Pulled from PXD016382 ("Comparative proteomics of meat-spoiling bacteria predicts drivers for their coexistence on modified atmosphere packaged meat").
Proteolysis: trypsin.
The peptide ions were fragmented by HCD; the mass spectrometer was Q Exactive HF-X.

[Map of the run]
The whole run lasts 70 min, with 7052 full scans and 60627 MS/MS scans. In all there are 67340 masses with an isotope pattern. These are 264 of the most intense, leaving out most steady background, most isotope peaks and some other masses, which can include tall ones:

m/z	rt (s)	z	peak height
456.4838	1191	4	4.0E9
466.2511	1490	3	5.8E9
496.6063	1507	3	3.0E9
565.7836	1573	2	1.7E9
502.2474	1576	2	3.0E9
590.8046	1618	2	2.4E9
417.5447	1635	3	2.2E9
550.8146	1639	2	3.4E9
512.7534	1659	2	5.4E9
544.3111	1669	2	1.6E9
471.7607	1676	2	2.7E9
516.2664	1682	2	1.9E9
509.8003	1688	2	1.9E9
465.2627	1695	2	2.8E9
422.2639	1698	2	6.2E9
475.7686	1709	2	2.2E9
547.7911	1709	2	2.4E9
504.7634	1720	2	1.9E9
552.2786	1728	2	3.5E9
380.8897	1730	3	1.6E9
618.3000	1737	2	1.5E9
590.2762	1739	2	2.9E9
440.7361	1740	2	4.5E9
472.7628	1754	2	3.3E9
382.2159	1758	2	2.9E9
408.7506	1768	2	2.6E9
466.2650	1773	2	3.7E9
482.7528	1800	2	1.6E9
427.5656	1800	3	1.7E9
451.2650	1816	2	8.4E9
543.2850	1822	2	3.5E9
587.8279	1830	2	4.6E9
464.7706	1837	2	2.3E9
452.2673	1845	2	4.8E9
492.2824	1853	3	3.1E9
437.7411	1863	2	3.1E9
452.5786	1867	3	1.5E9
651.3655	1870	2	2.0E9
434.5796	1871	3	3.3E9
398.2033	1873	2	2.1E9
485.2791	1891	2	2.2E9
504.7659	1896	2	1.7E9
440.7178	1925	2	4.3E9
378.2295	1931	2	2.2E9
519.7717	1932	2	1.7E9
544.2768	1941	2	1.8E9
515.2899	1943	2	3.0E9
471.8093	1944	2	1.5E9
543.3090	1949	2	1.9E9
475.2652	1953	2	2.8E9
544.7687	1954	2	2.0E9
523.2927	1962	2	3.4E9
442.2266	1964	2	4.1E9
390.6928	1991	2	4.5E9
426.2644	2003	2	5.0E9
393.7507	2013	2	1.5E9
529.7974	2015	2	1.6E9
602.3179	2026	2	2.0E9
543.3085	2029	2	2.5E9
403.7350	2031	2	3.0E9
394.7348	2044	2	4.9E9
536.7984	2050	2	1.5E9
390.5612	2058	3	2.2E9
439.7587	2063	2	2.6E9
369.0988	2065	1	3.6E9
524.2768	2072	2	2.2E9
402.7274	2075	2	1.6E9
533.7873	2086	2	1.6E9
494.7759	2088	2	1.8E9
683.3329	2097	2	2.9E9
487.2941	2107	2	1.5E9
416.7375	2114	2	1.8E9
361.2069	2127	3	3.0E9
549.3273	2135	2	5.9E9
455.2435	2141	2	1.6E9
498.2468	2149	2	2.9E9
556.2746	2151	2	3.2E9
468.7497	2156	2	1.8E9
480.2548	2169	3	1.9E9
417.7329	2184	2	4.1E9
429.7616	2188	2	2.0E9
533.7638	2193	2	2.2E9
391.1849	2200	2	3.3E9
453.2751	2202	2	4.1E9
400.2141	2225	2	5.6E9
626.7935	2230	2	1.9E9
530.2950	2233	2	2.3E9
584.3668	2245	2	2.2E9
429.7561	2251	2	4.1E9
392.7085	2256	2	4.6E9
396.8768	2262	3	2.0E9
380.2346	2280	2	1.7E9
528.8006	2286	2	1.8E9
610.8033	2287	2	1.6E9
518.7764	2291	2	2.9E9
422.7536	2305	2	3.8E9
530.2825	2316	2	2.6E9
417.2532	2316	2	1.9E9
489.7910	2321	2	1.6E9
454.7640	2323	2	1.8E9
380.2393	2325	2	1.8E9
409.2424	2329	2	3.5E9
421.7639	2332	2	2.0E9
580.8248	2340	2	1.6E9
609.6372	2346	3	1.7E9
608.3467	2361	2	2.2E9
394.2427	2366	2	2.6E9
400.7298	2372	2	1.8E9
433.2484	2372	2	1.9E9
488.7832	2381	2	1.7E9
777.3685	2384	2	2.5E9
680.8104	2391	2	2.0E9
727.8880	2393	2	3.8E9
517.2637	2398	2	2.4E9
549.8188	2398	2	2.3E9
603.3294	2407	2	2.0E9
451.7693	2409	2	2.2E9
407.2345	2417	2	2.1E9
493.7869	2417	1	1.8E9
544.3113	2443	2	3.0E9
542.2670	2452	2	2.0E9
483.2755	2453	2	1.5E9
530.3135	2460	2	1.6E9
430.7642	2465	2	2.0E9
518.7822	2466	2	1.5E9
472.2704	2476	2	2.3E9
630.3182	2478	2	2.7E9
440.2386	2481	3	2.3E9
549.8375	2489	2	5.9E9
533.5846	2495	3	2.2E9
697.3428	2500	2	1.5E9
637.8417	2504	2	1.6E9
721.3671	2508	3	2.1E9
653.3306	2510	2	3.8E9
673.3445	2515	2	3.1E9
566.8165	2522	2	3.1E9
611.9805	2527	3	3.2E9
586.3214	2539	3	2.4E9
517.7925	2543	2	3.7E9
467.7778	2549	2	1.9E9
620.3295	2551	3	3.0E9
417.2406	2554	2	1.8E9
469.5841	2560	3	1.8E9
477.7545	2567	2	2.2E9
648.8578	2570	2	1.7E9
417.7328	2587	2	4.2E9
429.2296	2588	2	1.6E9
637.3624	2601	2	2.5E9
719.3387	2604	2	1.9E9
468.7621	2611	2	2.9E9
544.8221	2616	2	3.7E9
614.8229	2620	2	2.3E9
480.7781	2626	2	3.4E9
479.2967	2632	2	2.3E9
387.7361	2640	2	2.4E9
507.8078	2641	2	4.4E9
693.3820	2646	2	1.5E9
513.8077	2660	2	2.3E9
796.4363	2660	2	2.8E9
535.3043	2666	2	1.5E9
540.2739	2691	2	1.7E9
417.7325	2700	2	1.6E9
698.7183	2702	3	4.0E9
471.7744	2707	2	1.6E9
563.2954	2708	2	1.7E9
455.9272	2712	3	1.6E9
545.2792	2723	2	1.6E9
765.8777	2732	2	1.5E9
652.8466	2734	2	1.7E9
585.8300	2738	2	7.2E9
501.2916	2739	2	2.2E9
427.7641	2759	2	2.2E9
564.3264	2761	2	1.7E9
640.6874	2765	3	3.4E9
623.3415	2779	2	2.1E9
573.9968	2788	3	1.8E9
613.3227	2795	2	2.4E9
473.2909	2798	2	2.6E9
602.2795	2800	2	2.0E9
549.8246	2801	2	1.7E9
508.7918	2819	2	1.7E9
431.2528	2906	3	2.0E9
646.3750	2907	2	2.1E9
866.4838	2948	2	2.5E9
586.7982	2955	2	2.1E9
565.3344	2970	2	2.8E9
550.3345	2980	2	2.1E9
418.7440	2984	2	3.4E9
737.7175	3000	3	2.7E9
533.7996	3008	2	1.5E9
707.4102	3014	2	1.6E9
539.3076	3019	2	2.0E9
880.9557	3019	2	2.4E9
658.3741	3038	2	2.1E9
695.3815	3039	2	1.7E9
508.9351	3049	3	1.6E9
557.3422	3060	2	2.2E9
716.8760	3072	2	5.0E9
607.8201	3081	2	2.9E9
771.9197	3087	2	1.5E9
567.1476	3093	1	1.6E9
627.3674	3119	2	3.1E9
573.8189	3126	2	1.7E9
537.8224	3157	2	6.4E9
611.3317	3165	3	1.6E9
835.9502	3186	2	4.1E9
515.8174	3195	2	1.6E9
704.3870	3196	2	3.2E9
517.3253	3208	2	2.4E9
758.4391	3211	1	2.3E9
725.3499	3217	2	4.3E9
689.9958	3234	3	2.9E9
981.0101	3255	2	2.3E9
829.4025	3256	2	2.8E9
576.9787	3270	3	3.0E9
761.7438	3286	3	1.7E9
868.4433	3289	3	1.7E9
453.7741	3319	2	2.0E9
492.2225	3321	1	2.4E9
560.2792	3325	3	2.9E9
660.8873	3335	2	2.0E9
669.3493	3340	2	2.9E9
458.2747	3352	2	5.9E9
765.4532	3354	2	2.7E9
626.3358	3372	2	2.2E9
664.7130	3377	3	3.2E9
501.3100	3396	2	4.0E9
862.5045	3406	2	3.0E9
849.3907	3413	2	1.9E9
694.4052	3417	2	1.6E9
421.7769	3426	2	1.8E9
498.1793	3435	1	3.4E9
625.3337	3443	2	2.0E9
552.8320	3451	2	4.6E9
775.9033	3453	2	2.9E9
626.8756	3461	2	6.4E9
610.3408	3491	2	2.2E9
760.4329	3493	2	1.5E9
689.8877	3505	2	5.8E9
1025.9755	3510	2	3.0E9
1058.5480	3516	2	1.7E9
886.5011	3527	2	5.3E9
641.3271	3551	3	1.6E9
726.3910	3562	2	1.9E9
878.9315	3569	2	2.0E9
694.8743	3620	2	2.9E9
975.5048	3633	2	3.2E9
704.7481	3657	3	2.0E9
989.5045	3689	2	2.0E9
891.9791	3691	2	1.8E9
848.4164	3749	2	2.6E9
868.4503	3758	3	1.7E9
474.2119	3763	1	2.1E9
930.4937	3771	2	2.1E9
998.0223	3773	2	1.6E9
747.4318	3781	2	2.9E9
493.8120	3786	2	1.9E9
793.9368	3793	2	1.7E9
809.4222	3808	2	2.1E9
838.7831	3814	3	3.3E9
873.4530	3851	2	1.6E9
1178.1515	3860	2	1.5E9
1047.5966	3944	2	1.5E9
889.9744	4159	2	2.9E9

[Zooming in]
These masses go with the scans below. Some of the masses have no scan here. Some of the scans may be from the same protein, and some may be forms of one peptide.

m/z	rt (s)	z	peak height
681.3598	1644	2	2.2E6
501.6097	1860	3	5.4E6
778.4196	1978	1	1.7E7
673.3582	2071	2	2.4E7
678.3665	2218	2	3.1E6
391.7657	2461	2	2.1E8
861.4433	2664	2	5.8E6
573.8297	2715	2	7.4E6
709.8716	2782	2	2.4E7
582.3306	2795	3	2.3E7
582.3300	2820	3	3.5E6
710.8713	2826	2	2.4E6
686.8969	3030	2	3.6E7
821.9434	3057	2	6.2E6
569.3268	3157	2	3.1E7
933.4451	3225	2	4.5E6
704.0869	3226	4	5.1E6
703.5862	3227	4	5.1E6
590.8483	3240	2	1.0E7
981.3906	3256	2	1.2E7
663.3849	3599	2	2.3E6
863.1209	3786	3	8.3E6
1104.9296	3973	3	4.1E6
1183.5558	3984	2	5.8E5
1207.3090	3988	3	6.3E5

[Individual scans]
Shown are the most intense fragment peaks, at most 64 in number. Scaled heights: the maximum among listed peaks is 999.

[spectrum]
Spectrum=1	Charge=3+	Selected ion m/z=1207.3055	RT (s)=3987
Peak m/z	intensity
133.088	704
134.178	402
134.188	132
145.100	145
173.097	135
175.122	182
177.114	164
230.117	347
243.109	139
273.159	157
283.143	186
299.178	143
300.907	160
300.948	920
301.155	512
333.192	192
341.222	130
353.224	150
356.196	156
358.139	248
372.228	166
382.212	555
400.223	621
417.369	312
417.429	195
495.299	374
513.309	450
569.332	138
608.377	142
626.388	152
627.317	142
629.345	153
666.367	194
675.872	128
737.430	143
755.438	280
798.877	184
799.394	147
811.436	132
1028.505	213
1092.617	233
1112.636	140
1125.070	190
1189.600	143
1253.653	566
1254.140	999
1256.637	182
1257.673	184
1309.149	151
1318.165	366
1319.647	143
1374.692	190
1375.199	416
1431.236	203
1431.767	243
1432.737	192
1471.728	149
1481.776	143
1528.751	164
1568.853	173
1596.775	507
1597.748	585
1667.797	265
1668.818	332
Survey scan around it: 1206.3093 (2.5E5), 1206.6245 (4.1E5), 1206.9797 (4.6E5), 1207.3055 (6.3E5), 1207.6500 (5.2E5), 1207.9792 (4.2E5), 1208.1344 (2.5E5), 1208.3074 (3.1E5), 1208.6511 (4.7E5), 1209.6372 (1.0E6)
Fragment ions: none made
Leading candidate: no confident match

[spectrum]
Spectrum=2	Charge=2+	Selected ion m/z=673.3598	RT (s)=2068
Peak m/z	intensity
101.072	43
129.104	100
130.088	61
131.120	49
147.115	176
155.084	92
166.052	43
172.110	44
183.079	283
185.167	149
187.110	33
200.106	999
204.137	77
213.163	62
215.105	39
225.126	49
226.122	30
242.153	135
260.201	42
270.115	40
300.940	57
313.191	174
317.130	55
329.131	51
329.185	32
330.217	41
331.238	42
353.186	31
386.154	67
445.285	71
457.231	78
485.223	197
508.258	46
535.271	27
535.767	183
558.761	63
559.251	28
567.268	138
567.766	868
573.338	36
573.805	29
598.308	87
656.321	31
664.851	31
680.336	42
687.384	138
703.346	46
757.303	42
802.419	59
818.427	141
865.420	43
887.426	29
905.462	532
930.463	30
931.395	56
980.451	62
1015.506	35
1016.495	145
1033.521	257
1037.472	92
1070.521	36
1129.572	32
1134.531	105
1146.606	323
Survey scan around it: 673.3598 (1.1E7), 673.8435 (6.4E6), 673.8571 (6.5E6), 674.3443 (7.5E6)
Fragment ions: 101.072 imm Q, 129.104 y1-H2O, 130.088 y1-NH3, 147.115 y1, 172.110 a2, 183.079 b2-NH3, 200.106 b2, 242.153 QL internal, 260.201 y2, 313.191 b3, 329.185 LQS internal, 331.238 y3, 445.285 y4, 508.258 y9-H2O++, 573.338 y5, 573.805 y10++, 687.384 y6, 818.427 y7, 905.462 y8, 1015.506 y9-H2O, 1016.495 y9-NH3, 1033.521 y9, 1129.572 y10-NH3, 1146.606 y10
Leading candidate: AQLQSMNQNAIK
Estimated probability: 0.99
Next best: none in contention
From: Glycerophosphodiester phosphodiesterase (KII88_04000, A0AB35FZ69)

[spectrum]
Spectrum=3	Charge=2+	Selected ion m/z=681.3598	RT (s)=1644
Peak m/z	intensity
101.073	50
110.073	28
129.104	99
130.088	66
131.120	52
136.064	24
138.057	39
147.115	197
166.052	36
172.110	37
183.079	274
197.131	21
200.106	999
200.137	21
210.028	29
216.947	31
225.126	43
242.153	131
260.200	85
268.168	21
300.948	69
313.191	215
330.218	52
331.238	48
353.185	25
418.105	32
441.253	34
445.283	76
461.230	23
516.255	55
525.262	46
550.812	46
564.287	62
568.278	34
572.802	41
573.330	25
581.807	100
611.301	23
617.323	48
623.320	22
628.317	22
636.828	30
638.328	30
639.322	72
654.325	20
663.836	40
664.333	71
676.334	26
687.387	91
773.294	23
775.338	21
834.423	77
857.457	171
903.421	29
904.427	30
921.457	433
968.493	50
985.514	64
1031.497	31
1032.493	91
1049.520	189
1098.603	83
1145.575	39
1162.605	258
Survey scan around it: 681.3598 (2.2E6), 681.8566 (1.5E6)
Compared with scan 2, the neutral mass is about 16.00 Da heavier. The peaks in common include scan 2's b2, b3, y1, y2, y3, y4 and y6. Moved by the same mass, divided by the ion's charge: scan 2's y7 to 834.423, y8 to 921.457, y9 to 1049.520, y10 to 1162.605, y10++ to 581.807.
Fragment ions: 101.073 imm Q, 129.104 y1-H2O, 130.088 y1-NH3, 147.115 y1, 172.110 a2, 183.079 b2-NH3, 200.106 b2, 242.153 QL internal, 260.200 y2, 313.191 b3, 331.238 y3, 441.253 b4, 445.283 y4, 461.230 y8++, 516.255 y9-H2O++, 525.262 y9++, 572.802 y10-H2O++, 581.807 y10++, 636.828 y11-H2O++, 687.387 y6, 834.423 y7, 857.457 y8-CH4SO, 904.427 y8-NH3, 921.457 y8, 985.514 y9-CH4SO, 1031.497 y9-H2O, 1032.493 y9-NH3, 1049.520 y9, 1098.603 y10-CH4SO, 1145.575 y10-NH3, 1162.605 y10
Leading candidate: AQLQSM[Oxidation]NQNAIK
Estimated probability: 0.90
Next best: none in contention
From: Glycerophosphodiester phosphodiesterase (KII88_04000, A0AB35FZ69)

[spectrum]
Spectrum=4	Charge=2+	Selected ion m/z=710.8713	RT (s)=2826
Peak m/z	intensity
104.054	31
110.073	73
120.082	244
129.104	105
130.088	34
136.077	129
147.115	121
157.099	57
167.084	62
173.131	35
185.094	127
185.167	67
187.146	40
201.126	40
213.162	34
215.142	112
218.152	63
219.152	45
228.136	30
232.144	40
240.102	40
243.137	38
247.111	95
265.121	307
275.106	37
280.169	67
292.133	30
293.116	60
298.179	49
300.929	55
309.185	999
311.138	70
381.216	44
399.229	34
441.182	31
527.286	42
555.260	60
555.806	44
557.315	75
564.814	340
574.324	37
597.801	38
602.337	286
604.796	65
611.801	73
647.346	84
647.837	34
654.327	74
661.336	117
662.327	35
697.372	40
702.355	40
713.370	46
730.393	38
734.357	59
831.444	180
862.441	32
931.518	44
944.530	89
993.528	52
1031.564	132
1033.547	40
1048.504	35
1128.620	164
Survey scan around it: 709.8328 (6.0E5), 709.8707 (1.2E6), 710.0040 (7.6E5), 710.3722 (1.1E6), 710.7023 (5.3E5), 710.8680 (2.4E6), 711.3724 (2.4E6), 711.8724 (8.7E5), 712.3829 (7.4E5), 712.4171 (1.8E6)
Fragment ions: 129.104 y1-H2O, 130.088 y1-NH3, 136.077 imm Y, 147.115 y1, 201.126 y2-NH3, 218.152 y2, 265.121 a2, 275.106 b2-H2O, 280.169 PSL-H2O internal, 293.116 b2, 298.179 PSL internal, 399.229 PSLT internal, 527.286 PSLTQ internal, 555.806 y10-H2O++, 564.814 y10++, 602.337 y5, 702.355 prec-NH3++, 713.370 y6-NH3, 730.393 y6, 831.444 y7, 944.530 y8, 1031.564 y9, 1128.620 y10
Leading candidate: EYPSLTQPTWAK
Estimated probability: 0.99
Next best: none in contention
From: Bifunctional metallophosphatase/5'-nucleotidase (KIJ07_06385, A0ABS7V4M3)

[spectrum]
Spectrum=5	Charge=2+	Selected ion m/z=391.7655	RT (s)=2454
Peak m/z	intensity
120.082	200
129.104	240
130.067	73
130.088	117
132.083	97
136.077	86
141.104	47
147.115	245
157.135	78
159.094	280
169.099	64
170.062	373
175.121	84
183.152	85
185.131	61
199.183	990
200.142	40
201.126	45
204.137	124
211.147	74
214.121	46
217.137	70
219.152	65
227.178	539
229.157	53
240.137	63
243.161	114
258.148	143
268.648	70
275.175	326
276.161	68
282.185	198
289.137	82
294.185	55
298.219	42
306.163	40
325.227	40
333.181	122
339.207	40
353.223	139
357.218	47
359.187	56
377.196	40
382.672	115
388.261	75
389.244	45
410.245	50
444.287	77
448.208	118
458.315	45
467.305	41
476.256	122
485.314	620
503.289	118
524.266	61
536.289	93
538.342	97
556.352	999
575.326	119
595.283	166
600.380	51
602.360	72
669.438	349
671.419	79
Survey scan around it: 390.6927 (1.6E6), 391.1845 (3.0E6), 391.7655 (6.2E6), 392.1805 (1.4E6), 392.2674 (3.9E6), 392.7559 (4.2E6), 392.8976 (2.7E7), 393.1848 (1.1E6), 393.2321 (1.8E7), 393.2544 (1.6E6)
Fragment ions: 129.104 y1-H2O, 130.088 y1-NH3, 141.104 AP-CO internal, 147.115 y1, 157.135 LA-CO internal, 169.099 AP internal, 183.152 PL-CO internal, 185.131 LA internal, 199.183 a2, 204.137 y2, 211.147 PL internal, 227.178 b2, 243.161 y5++, 258.148 y3-NH3, 275.175 y3, 282.185 LAP internal, 298.219 b3, 339.207 PLAG internal, 353.223 APLA internal, 388.261 y4, 485.314 y5, 556.352 y6, 669.438 y7
Leading candidate: ILAPLAGK
Estimated probability: 0.95
Next best: none in contention
From: PTS system, trehalose-specific IIB component / PTS system, trehalose-specific IIC component (C122C_1553, A0ABM9V784)

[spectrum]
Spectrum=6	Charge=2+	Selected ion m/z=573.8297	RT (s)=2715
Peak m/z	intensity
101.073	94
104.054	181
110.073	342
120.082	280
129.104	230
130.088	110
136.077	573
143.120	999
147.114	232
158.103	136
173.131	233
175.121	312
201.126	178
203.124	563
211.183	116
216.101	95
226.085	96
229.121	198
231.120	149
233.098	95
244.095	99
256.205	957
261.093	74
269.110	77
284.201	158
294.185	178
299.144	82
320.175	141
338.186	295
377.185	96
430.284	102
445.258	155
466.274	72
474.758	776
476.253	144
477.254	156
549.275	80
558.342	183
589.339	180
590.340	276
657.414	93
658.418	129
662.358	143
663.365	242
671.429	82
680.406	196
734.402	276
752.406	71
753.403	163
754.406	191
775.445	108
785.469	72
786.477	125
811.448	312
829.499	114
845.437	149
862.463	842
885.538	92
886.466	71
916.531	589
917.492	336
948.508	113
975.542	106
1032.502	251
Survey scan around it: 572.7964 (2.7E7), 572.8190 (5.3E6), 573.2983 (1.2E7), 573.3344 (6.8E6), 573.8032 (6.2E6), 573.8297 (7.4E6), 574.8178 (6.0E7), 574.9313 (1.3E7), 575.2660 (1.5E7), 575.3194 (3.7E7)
Fragment ions: 104.054 imm M, 175.121 y1, 203.124 a2, 231.120 b2, 445.258 y5, 558.342 y6, 671.429 y7, 829.499 y9, 916.531 y10
Leading candidate: MVSGTLLAAAGR
Estimated probability: 0.90
Next best: none in contention
From: Bifunctional metallophosphatase/5'-nucleotidase (KIJ07_06385, A0ABS7V4M3)
Probable second peptide in the scan: SLHMTITAFK, 2+, precursor 574.82. Ions: 147.114 y1, 201.126 b2, 294.185 y2, 338.186 b3, 466.274 y4, 680.406 y6, 811.448 y7, 948.508 y8

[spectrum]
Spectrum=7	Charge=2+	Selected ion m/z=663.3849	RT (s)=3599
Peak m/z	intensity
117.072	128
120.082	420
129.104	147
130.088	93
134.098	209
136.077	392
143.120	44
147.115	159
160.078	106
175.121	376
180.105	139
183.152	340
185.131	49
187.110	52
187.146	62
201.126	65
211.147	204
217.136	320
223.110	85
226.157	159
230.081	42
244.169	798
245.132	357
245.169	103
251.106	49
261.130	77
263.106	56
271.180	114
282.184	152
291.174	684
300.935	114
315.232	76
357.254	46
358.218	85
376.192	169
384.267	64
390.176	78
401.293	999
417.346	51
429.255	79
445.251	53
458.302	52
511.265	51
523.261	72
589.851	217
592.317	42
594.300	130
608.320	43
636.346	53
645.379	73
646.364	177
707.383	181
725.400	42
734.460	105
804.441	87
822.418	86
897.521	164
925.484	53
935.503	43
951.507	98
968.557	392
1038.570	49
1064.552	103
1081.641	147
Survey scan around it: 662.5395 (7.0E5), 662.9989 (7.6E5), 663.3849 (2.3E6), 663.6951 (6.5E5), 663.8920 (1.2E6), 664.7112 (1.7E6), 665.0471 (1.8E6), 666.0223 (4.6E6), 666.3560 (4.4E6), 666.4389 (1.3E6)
Fragment ions: 120.082 imm F, 129.104 y1-H2O, 130.088 y1-NH3, 136.077 imm Y, 147.115 y1, 217.136 a2, 226.157 y2-H2O, 244.169 y2, 245.132 b2, 282.184 PIA internal, 357.254 y3, 358.218 b3, 429.255 b4, 445.251 PIAY internal, 458.302 y4, 511.265 IAYY internal, 589.851 y10++, 592.317 b5, 734.460 y6, 897.521 y7, 951.507 b8-H2O, 968.557 y8, 1081.641 y9
Leading candidate: FPIAYYLTIPK
Estimated probability: 0.99
Next best: none in contention
From: Glycerophosphodiester phosphodiesterase (KII88_04000, A0AB35FZ69)

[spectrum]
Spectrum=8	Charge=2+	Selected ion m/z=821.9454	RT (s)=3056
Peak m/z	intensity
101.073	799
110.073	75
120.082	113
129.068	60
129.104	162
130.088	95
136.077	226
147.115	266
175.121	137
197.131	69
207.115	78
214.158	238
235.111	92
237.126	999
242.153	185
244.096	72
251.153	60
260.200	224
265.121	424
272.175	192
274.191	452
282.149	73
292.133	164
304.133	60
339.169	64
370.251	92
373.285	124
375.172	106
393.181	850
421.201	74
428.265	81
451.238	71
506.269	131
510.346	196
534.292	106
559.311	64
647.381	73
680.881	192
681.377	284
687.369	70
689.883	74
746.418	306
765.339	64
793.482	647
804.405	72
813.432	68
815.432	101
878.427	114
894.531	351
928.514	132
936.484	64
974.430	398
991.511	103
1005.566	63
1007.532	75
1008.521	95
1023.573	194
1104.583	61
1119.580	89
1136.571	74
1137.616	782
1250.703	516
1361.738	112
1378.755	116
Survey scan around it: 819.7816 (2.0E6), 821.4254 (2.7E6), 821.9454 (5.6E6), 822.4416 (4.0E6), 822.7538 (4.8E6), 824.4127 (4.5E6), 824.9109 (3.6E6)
Fragment ions: 101.073 imm Q, 110.073 imm H, 129.104 y1-H2O, 130.088 y1-NH3, 136.077 imm Y, 147.115 y1, 214.158 QI-CO internal, 237.126 a2, 242.153 QI internal, 244.096 NE internal, 251.153 HI internal, 260.200 y2, 265.121 b2, 292.133 YQ internal, 373.285 y3, 375.172 b3-H2O, 393.181 b3, 421.201 PWH internal, 506.269 b4, 510.346 y4, 534.292 PWHI internal, 680.881 y11-H2O++, 681.377 y11-NH3++, 689.883 y11++, 793.482 y6, 813.432 prec-NH3++, 894.531 y7, 1005.566 y8-H2O, 1023.573 y8, 1137.616 y9, 1250.703 y10, 1361.738 y11-NH3, 1378.755 y11
Leading candidate: TYQINETPWHILK
Estimated probability: 0.99
Next best: none in contention
From: Glycerophosphodiester phosphodiesterase (KII88_04000, A0AB35FZ69)

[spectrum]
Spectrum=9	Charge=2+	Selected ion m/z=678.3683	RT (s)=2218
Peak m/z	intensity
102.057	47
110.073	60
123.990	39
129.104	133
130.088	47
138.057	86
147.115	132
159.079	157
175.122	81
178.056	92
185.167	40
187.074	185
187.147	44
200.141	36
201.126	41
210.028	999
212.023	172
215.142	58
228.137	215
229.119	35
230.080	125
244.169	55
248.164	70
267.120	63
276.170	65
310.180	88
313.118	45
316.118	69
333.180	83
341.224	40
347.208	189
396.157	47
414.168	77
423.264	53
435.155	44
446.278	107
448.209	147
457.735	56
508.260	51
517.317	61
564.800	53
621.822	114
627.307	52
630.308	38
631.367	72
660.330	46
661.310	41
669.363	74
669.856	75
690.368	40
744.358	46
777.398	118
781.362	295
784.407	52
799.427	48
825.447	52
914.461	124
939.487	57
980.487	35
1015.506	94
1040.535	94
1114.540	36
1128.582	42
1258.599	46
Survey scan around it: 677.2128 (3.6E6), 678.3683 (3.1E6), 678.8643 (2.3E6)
Fragment ions: 110.073 imm H, 129.104 y1-H2O, 130.088 y1-NH3, 147.115 y1, 200.141 a2, 228.137 b2, 248.164 y2, 341.224 b3, 457.735 y7++, 508.260 y8++, 564.800 y9++, 621.822 y10++, 669.363 prec-H2O++, 669.856 prec-NH3++, 690.368 y5, 777.398 y6, 914.461 y7, 1015.506 y8, 1128.582 y9
Leading candidate: INLTHSWQQTK
Estimated probability: 0.99
Next best: none in contention
From: Glycerophosphodiester phosphodiesterase (KII88_04000, A0AB35FZ69)

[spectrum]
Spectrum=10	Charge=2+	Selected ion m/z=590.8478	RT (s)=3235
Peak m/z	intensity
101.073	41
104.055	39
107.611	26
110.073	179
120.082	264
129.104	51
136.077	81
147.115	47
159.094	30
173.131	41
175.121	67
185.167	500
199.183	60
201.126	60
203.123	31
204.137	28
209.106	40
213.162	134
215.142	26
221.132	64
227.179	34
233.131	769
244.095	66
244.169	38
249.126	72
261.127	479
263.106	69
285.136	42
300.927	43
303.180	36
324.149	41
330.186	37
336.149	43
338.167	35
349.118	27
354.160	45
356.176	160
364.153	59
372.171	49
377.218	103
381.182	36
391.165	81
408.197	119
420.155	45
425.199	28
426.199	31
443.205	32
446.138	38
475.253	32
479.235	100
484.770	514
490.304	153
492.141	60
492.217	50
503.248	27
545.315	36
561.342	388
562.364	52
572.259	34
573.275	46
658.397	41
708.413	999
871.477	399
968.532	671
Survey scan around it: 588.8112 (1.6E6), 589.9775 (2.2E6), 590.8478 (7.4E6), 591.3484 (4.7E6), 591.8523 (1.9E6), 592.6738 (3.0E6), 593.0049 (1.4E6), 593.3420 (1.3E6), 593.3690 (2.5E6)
Fragment ions: 120.082 imm F, 136.077 imm Y, 175.121 y1, 185.167 a2, 213.162 b2, 215.142 IT internal, 233.131 PY-CO internal, 261.127 PY internal, 377.218 y3, 408.197 PYF internal, 479.235 PYFA internal, 484.770 y8++, 490.304 y4, 561.342 y5, 708.413 y6, 871.477 y7, 968.532 y8
Leading candidate: LVPYFAITTR
Estimated probability: 0.99
Next best: none in contention
From: Glycerophosphodiester phosphodiesterase (KII88_04000, A0AB35FZ69)

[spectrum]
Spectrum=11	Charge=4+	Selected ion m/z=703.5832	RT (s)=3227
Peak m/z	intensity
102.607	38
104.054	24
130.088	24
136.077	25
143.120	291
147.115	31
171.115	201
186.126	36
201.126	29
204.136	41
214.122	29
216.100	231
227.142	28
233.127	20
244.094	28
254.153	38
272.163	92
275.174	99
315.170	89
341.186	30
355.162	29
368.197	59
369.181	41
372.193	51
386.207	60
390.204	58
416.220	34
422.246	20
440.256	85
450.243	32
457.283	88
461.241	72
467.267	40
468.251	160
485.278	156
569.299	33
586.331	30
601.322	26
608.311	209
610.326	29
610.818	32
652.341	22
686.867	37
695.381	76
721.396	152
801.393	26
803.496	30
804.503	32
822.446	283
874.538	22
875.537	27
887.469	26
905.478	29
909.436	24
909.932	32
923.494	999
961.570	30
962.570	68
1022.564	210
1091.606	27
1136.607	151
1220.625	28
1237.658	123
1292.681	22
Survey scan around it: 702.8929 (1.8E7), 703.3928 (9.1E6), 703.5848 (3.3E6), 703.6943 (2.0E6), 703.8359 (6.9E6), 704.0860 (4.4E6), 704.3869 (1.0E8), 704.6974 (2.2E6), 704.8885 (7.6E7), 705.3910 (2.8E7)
Fragment ions: 104.054 imm M, 130.088 y1-NH3, 136.077 imm Y, 143.120 a2, 147.115 y1, 171.115 b2, 204.136 y3++, 254.153 b3-H2O, 272.163 b3, 801.393 y13++, 909.436 y15++, 909.932 y15++ iso1
Leading candidate: AVTTPTYEMSEDDEDYHLIHGLFK
Estimated probability: 0.90
Next best: none in contention
From: Bifunctional metallophosphatase/5'-nucleotidase (KIJ07_06385, A0ABS7V4M3)
Probable second peptide in the scan: GITNVTTIFADGAK, 2+, precursor 704.39. Ions: 275.174 y3, 386.207 b4, 390.204 y4, 461.241 y5, 485.278 b5, 586.331 b6, 608.311 y6, 721.396 y7, 822.446 y8, 923.494 y9, 1022.564 y10, 1136.607 y11, 1237.658 y12

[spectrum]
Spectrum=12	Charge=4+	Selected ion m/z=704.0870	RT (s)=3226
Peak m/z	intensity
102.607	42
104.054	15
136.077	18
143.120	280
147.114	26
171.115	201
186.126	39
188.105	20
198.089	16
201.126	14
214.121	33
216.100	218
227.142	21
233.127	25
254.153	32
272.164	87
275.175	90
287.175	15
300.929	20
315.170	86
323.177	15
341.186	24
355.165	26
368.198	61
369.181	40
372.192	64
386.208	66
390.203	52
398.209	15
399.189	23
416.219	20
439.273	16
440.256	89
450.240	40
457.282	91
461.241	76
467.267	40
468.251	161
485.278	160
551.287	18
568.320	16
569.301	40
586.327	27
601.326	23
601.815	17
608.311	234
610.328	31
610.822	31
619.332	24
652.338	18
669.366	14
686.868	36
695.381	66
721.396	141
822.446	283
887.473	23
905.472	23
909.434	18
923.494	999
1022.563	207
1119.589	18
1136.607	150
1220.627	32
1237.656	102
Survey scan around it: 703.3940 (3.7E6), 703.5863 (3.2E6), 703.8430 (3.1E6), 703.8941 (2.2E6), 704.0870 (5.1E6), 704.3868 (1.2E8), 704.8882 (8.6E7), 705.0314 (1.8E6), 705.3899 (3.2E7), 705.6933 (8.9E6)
Fragment ions: none made
Leading candidate: none found

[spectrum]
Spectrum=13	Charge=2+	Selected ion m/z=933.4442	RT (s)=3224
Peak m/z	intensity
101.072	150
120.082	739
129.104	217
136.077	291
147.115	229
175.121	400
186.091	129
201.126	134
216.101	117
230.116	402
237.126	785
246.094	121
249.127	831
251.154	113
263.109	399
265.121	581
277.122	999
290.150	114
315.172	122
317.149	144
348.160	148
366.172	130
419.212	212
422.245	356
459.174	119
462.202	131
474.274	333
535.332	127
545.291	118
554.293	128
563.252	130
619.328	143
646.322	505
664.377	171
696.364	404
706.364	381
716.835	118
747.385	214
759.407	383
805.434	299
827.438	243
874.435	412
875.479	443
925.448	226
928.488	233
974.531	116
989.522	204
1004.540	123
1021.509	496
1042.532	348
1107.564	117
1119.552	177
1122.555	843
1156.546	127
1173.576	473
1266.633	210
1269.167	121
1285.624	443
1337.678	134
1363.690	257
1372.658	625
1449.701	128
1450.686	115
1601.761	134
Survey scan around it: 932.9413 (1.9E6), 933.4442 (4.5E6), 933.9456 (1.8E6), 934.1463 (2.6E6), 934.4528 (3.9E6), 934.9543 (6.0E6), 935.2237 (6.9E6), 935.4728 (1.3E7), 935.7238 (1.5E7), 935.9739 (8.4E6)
Fragment ions: 101.072 imm Q, 120.082 imm F, 136.077 imm Y, 175.121 y1, 216.101 QS internal, 230.116 TQ internal, 237.126 a2, 249.127 TF internal, 265.121 b2, 290.150 y2, 317.149 TQS internal, 348.160 b3-H2O, 366.172 b3, 474.274 y4, 563.252 b5-H2O, 646.322 y6, 759.407 y7, 874.435 y8, 1021.509 y9, 1122.555 y10, 1285.624 y11, 1372.658 y12, 1601.761 y14
Leading candidate: TYTQSYTFDIGDAIDR
Estimated probability: 0.99
Next best: none in contention
From: Bifunctional metallophosphatase/5'-nucleotidase (KIJ07_06385, A0ABS7V4M3)

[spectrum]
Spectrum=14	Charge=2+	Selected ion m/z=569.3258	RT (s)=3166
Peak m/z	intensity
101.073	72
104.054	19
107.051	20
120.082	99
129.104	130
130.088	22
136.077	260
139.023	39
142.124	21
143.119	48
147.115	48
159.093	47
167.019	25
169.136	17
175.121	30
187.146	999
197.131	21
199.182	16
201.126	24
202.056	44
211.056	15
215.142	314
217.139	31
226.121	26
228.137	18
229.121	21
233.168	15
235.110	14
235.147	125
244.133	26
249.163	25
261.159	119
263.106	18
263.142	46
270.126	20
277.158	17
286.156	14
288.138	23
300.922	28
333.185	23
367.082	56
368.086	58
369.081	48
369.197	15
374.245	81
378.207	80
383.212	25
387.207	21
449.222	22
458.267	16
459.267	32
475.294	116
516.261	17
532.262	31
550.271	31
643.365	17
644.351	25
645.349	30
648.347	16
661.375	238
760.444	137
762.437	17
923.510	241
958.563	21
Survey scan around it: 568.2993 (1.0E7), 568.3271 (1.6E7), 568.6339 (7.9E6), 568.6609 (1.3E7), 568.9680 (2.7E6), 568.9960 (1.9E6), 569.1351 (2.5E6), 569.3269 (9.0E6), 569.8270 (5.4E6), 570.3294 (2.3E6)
Fragment ions: 129.104 y1-H2O, 130.088 y1-NH3, 136.077 imm Y, 147.115 y1, 159.093 imm W, 187.146 a2, 197.131 b2-H2O, 215.142 b2, 228.137 LN internal, 235.147 YV-CO internal, 244.133 y2-NH3, 249.163 LY-CO internal, 261.159 y2, 263.142 YV internal, 270.126 WT-H2O internal, 277.158 LY internal, 286.156 VW internal, 288.138 WT internal, 369.197 VWT-H2O internal, 374.245 y3, 378.207 b3, 387.207 VWT internal, 449.222 YVW internal, 458.267 y4-NH3, 459.267 b4-H2O, 475.294 y4, 550.271 YVWT internal, 643.365 y5-H2O, 644.351 y5-NH3, 645.349 b5-H2O, 661.375 y5, 760.444 y6, 923.510 y7
Leading candidate: TLYVWTLNK
Estimated probability: 0.99
Next best: none in contention
From: Glycerophosphodiester phosphodiesterase (KII88_04000, A0AB35FZ69)

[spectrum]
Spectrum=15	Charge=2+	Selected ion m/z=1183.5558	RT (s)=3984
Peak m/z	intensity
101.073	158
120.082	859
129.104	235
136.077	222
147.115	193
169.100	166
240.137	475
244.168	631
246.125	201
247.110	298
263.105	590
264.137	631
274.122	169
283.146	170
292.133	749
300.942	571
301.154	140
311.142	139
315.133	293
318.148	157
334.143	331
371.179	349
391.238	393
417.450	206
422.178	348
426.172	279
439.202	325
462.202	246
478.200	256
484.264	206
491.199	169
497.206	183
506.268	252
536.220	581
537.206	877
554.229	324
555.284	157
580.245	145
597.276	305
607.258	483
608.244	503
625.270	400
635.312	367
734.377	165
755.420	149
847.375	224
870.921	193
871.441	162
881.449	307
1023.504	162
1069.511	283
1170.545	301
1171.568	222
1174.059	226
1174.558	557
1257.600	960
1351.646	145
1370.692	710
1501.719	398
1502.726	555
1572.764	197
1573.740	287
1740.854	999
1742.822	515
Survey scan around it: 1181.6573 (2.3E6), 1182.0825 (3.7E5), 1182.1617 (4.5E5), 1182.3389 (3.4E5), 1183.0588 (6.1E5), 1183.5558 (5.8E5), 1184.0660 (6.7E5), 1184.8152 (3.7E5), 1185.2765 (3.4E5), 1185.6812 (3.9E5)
Fragment ions: 101.073 a1, 120.082 imm F, 129.104 y1-H2O, 136.077 imm Y, 147.115 y1, 169.100 AP internal, 240.137 APA internal, 244.168 y2, 263.105 FD internal, 264.137 a2, 274.122 b2-H2O, 283.146 YF-CO internal, 292.133 b2, 311.142 YF internal, 334.143 FDA internal, 371.179 PAAM internal, 391.238 y3, 422.178 b3-NH3, 426.172 YFD internal, 439.202 b3, 484.264 PAAML internal, 497.206 YFDA internal, 506.268 y4, 536.220 b4-H2O, 537.206 b4-NH3, 554.229 b4, 597.276 a5, 607.258 b5-H2O, 608.244 b5-NH3, 625.270 b5, 635.312 y5, 734.377 y6, 847.375 b8-NH3, 870.921 y16++, 881.449 y7, 1069.511 y9, 1170.545 y10, 1174.059 prec-H2O++, 1174.558 prec-NH3++, 1257.600 y11, 1370.692 y12, 1501.719 y13, 1502.726 y13 iso1, 1572.764 y14, 1740.854 y16
Leading candidate: QYFDAPAAMLSTGMFVEDFPK at M+1
Estimated probability: 0.90
Next best: none in contention
From: Bifunctional metallophosphatase/5'-nucleotidase (KIJ07_06385, A0ABS7V4M3)

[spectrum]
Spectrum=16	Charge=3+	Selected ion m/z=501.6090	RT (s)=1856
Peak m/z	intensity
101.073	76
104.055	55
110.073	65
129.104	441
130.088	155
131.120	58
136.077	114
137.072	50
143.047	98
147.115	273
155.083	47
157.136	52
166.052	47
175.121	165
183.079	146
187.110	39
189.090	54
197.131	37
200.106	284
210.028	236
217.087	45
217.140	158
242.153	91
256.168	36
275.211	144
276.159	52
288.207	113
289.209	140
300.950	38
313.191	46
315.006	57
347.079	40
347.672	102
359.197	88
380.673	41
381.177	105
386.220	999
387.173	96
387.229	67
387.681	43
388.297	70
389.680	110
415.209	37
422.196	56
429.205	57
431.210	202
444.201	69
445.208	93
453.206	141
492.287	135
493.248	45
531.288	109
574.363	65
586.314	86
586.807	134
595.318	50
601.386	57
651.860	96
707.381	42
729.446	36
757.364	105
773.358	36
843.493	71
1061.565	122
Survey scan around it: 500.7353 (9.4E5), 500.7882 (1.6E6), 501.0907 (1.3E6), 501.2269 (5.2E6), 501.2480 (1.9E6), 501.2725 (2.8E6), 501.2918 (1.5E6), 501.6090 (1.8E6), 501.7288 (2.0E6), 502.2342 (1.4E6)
Fragment ions: 101.073 imm Q, 104.055 imm M, 175.121 y1, 183.079 b2-NH3, 200.106 b2, 313.191 b3, 531.288 y9++, 586.314 y10-H2O++, 586.807 y10-NH3++, 595.318 y10++, 601.386 y5, 651.860 y11++, 707.381 y12-NH3++, 729.446 y6, 843.493 y7, 1061.565 y9
Leading candidate: AQLQSMNQNAIKR at M+1
Estimated probability: 0.98
Next best: none in contention
From: Glycerophosphodiester phosphodiesterase (KII88_04000, A0AB35FZ69)

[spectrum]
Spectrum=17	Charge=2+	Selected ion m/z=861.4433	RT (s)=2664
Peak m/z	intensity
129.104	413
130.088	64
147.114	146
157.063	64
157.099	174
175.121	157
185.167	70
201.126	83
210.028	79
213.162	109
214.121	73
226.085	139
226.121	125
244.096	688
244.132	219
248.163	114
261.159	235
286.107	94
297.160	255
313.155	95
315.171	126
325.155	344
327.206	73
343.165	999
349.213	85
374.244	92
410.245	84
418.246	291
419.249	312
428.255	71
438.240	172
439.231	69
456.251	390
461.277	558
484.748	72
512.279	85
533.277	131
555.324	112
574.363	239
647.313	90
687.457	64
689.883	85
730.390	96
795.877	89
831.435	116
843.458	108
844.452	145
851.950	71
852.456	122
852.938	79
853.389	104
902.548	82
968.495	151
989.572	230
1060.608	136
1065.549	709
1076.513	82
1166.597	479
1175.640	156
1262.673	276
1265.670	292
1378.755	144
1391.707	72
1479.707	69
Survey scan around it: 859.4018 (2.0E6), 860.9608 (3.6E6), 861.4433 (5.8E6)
Fragment ions: 129.104 a2, 130.088 y1-NH3, 147.114 y1, 157.099 b2, 226.121 b3-H2O, 244.132 b3, 261.159 y2, 297.160 SLN-H2O internal, 313.155 b4-H2O, 315.171 SLN internal, 374.244 y3, 428.255 ISLN internal, 461.277 y4, 574.363 y5, 902.548 y8, 989.572 y9, 1060.608 y10, 1175.640 y11, 1262.673 y12, 1391.707 y13
Leading candidate: GVSSESDASNTIISLNK
Estimated probability: 0.99
Next best: none in contention
From: Glycerophosphodiester phosphodiesterase (KII88_04000, A0AB35FZ69)
Probable second peptide in the scan: ENVLVTPHTAFYTTK, 2+, precursor 860.96. Ions: 244.096 b2, 248.163 y2, 343.165 b3, 349.213 y3, 456.251 b4, 512.279 y4, 555.324 b5, 730.390 y6, 831.435 y7, 968.495 y8, 1065.549 y9, 1166.597 y10, 1265.670 y11, 1378.755 y12

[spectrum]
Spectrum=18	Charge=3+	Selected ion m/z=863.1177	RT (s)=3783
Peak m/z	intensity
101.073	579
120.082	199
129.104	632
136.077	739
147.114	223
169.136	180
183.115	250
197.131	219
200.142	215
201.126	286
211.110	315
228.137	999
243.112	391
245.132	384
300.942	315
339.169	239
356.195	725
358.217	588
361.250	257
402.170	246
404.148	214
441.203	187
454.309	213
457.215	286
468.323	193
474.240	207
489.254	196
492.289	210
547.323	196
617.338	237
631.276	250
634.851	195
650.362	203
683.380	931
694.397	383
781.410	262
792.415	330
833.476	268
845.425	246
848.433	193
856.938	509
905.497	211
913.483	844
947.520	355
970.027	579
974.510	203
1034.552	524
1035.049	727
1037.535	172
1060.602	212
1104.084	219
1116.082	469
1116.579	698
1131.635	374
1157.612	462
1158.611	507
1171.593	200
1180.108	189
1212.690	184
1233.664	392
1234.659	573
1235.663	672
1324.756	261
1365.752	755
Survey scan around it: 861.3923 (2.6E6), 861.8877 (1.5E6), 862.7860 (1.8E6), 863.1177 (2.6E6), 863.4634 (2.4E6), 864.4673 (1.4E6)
Fragment ions: 101.073 imm Q, 129.104 y1-H2O, 136.077 imm Y, 147.114 y1, 200.142 a2, 211.110 b2-NH3, 228.137 b2, 243.112 NQ internal, 245.132 ML internal, 339.169 b3-NH3, 356.195 b3, 361.250 y3, 492.289 y4, 631.276 b5-NH3, 634.851 y11++, 683.380 y12++, 792.415 y14++, 833.476 y7, 848.433 y15-NH3++, 856.938 y15++, 913.483 y16++, 947.520 y8, 970.027 y17++, 1034.552 y18++, 1035.049 y18++ iso1, 1060.602 y9, 1116.082 y19++, 1116.579 y19++ iso1, 1131.635 y10, 1171.593 y20-NH3++, 1180.108 y20++, 1365.752 y12
Leading candidate: LNQYELLESMPHAINPMLMTLK at M+1
Estimated probability: 0.99
Next best: none in contention
From: Bifunctional metallophosphatase/5'-nucleotidase (KIJ07_06385, A0ABS7V4M3)

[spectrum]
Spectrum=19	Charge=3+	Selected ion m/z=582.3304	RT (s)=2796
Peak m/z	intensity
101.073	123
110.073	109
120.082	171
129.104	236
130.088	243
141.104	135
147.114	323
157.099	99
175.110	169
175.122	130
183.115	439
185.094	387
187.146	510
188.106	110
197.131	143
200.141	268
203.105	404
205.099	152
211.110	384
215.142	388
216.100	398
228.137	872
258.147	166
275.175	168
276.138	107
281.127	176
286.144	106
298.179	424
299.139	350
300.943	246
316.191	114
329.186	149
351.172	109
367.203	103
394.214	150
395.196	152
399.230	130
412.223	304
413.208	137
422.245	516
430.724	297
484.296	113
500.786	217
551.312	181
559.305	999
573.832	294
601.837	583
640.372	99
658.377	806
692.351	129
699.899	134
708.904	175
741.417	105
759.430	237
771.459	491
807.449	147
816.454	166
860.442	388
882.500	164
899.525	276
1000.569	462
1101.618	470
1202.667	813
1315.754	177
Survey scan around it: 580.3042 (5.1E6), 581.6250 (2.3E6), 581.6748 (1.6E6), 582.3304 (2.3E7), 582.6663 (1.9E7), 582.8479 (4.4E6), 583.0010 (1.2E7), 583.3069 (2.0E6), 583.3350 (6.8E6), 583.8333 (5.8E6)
Fragment ions: 101.073 imm Q, 110.073 imm H, 120.082 imm F, 129.104 y1-H2O, 130.088 y1-NH3, 147.114 y1, 175.110 TT-CO internal, 185.094 TT-H2O internal, 187.146 TI-CO internal, 188.106 NT-CO internal, 197.131 TI-H2O internal, 200.141 a2, 203.105 TT internal, 211.110 b2-NH3, 215.142 TI internal, 216.100 NT internal, 228.137 b2, 258.147 y2-NH3, 275.175 y2, 276.138 FQ internal, 298.179 TTI-H2O internal, 316.191 TTI internal, 329.186 b3, 412.223 b4-H2O, 413.208 b4-NH3, 422.245 y3, 500.786 y8++, 551.312 y9++, 559.305 y4, 601.837 y10++, 658.377 y5, 699.899 y12-H2O++, 708.904 y12++, 759.430 y13++, 771.459 y6, 807.449 y14-H2O++, 816.454 y14++, 882.500 y7-NH3, 899.525 y7, 1000.569 y8, 1101.618 y9, 1202.667 y10, 1315.754 y11
Leading candidate: INTTITTTQLVHFQK
Estimated probability: 0.99
Next best: none in contention
From: Glycerophosphodiester phosphodiesterase (KII88_04000, A0AB35FZ69)

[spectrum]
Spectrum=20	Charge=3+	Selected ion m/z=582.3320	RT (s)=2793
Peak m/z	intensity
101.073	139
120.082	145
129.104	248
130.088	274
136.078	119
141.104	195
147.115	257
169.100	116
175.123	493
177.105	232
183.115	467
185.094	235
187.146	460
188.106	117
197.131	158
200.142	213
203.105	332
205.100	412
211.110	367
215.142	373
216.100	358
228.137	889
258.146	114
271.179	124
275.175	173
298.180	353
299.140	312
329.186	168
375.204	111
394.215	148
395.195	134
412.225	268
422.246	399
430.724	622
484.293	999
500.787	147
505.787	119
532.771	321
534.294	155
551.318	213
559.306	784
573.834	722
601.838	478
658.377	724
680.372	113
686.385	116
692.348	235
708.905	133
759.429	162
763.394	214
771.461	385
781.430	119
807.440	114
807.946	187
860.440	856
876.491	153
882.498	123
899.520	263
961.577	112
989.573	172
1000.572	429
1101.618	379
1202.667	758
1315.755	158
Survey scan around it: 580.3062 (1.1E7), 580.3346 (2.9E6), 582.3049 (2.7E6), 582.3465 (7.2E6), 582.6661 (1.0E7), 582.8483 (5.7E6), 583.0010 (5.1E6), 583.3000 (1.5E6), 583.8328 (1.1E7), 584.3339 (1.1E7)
The same precursor as scan 19 and at about the same time. Shared peaks include that scan's y8++, y9, y9++, y10, y10++, y11, y12++ and y13++.
Fragment ions: 101.073 imm Q, 120.082 imm F, 129.104 y1-H2O, 130.088 y1-NH3, 147.115 y1, 185.094 TT-H2O internal, 187.146 TI-CO internal, 188.106 NT-CO internal, 197.131 TI-H2O internal, 200.142 a2, 203.105 TT internal, 211.110 b2-NH3, 215.142 TI internal, 216.100 NT internal, 228.137 b2, 258.146 y2-NH3, 275.175 y2, 329.186 b3, 412.225 b4-H2O, 422.246 y3, 500.787 y8++, 551.318 y9++, 559.306 y4, 601.838 y10++, 658.377 y5, 708.905 y12++, 759.429 y13++, 771.461 y6, 807.440 y14-H2O++, 807.946 y14-NH3++, 882.498 y7-NH3, 899.520 y7, 1000.572 y8, 1101.618 y9, 1202.667 y10, 1315.755 y11
Leading candidate: INTTITTTQLVHFQK
Estimated probability: 0.99
Next best: none in contention
From: Glycerophosphodiester phosphodiesterase (KII88_04000, A0AB35FZ69)

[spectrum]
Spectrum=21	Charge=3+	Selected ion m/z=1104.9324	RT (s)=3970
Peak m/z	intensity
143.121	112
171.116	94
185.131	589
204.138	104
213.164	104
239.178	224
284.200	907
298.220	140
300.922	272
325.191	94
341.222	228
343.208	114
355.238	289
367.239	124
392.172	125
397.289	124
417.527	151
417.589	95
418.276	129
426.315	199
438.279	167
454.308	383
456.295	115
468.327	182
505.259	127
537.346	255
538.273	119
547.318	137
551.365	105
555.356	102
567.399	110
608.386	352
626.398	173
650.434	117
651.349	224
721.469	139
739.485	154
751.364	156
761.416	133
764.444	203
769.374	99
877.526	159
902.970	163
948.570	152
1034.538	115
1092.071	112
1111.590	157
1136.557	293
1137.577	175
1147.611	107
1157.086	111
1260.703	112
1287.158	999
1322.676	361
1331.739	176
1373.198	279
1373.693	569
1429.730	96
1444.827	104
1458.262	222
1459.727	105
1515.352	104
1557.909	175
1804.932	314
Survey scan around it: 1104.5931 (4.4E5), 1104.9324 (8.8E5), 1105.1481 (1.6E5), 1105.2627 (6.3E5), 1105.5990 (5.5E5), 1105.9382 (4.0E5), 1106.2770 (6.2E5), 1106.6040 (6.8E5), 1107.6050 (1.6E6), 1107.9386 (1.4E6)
Fragment ions: 143.121 AV-CO internal, 171.116 AV internal, 185.131 b2, 204.138 y2, 213.164 VL internal, 284.200 b3, 341.222 AVLG internal, 392.172 PYM internal, 397.289 b4, 418.276 y4, 426.315 a5, 454.308 b5, 547.318 y5, 567.399 b6, 650.434 b7-H2O, 721.469 b8-H2O, 739.485 b8, 761.416 y7, 769.374 PYMLTY internal, 902.970 y16++, 1136.557 y10, 1157.086 y20++, 1287.158 y22++, 1322.676 y23++, 1373.198 y24++, 1373.693 y24++ iso1, 1429.730 y25++, 1458.262 y26++, 1804.932 y16
Leading candidate: IAVLGLTAPYMLTYPSLGWKPYDVDETIGK at M+1
Estimated probability: 0.90
Next best: none in contention
From: Bifunctional metallophosphatase/5'-nucleotidase (KIJ07_06385, A0ABS7V4M3)

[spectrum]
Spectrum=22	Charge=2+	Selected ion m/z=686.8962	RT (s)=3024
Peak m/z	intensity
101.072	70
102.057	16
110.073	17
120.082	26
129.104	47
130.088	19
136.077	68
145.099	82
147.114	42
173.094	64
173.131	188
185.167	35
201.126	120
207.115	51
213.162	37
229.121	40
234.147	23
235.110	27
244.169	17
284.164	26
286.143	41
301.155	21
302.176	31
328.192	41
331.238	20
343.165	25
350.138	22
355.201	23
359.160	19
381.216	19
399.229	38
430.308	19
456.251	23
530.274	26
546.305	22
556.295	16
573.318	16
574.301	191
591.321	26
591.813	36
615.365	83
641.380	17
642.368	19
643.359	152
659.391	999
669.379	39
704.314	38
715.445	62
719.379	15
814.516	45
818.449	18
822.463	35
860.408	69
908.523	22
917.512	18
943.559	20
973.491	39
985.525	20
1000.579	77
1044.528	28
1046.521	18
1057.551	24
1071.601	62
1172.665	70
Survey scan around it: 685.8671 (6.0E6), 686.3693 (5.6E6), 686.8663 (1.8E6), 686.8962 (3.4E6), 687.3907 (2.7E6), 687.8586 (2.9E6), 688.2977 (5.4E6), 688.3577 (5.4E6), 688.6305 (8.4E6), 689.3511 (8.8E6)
Fragment ions: 102.057 imm E, 129.104 y1-H2O, 130.088 y1-NH3, 147.114 y1, 173.131 a2, 201.126 b2, 284.164 b3-H2O, 286.143 GEV internal, 302.176 b3, 328.192 EVV internal, 331.238 y3, 355.201 b4-H2O, 359.160 TAGE internal, 399.229 EVVA internal, 430.308 y4, 715.445 y7, 814.516 y8, 943.559 y9, 1000.579 y10, 1172.665 y12
Leading candidate: TVTAGEVVADVAIK
Estimated probability: 0.99
Next best: none in contention
From: PTS system, trehalose-specific IIB component / PTS system, trehalose-specific IIC component (C122C_1553, A0ABM9V784)
Probable second peptide in the scan: NDLIVVGETGLSR, 2+, precursor 686.88. Ions: 343.165 b3, 456.251 b4, 719.379 y7, 818.449 y8, 917.512 y9

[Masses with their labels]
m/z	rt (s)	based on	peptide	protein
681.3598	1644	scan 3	AQLQSM[Oxidation]NQNAIK	Glycerophosphodiester phosphodiesterase (A0AB35FZ69)
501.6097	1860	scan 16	AQLQSMNQNAIKR at M+1	Glycerophosphodiester phosphodiesterase (A0AB35FZ69)
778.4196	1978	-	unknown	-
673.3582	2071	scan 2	AQLQSMNQNAIK	Glycerophosphodiester phosphodiesterase (A0AB35FZ69)
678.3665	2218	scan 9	INLTHSWQQTK	Glycerophosphodiester phosphodiesterase (A0AB35FZ69)
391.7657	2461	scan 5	ILAPLAGK	PTS system, trehalose-specific IIB component / PTS system, trehalose-specific IIC component (A0ABM9V784)
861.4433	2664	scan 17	GVSSESDASNTIISLNK	Glycerophosphodiester phosphodiesterase (A0AB35FZ69)
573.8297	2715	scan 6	MVSGTLLAAAGR	Bifunctional metallophosphatase/5'-nucleotidase (A0ABS7V4M3)
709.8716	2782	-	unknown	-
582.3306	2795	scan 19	INTTITTTQLVHFQK	Glycerophosphodiester phosphodiesterase (A0AB35FZ69)
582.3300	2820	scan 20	INTTITTTQLVHFQK	Glycerophosphodiester phosphodiesterase (A0AB35FZ69)
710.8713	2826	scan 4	EYPSLTQPTWAK	Bifunctional metallophosphatase/5'-nucleotidase (A0ABS7V4M3)
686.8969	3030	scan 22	TVTAGEVVADVAIK	PTS system, trehalose-specific IIB component / PTS system, trehalose-specific IIC component (A0ABM9V784)
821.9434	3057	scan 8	TYQINETPWHILK	Glycerophosphodiester phosphodiesterase (A0AB35FZ69)
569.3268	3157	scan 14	TLYVWTLNK	Glycerophosphodiester phosphodiesterase (A0AB35FZ69)
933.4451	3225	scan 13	TYTQSYTFDIGDAIDR	Bifunctional metallophosphatase/5'-nucleotidase (A0ABS7V4M3)
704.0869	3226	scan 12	unknown	-
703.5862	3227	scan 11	AVTTPTYEMSEDDEDYHLIHGLFK	Bifunctional metallophosphatase/5'-nucleotidase (A0ABS7V4M3)
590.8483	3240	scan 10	LVPYFAITTR	Glycerophosphodiester phosphodiesterase (A0AB35FZ69)
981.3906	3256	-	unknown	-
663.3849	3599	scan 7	FPIAYYLTIPK	Glycerophosphodiester phosphodiesterase (A0AB35FZ69)
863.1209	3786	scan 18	LNQYELLESMPHAINPMLMTLK at M+1	Bifunctional metallophosphatase/5'-nucleotidase (A0ABS7V4M3)
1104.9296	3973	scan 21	IAVLGLTAPYMLTYPSLGWKPYDVDETIGK at M+1	Bifunctional metallophosphatase/5'-nucleotidase (A0ABS7V4M3)
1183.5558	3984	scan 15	QYFDAPAAMLSTGMFVEDFPK at M+1	Bifunctional metallophosphatase/5'-nucleotidase (A0ABS7V4M3)
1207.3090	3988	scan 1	unknown	-

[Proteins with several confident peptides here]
- Scans 2, 3, 7, 8, 9, 10, 14, 16, 17, 19 and 20: 9 peptides of Glycerophosphodiester phosphodiesterase (KII88_04000, A0AB35FZ69). These scans cover residues 126-136, 167-176, 181-191, 313-329, 365-377, 413-427, 438-450 and 499-507 of its 558 residues.
- Scans 4, 6, 11, 13, 15, 18 and 21: 7 peptides of Bifunctional metallophosphatase/5'-nucleotidase (KIJ07_06385, A0ABS7V4M3). These scans cover residues 34-49, 107-118, 131-160, 209-220, 243-266, 299-319 and 322-343 of its 450 residues.
- Scans 5 and 22: 2 peptides of PTS system, trehalose-specific IIB component / PTS system, trehalose-specific IIC component (C122C_1553, A0ABM9V784). These scans cover residues 6-13 and 139-152 of its 682 residues.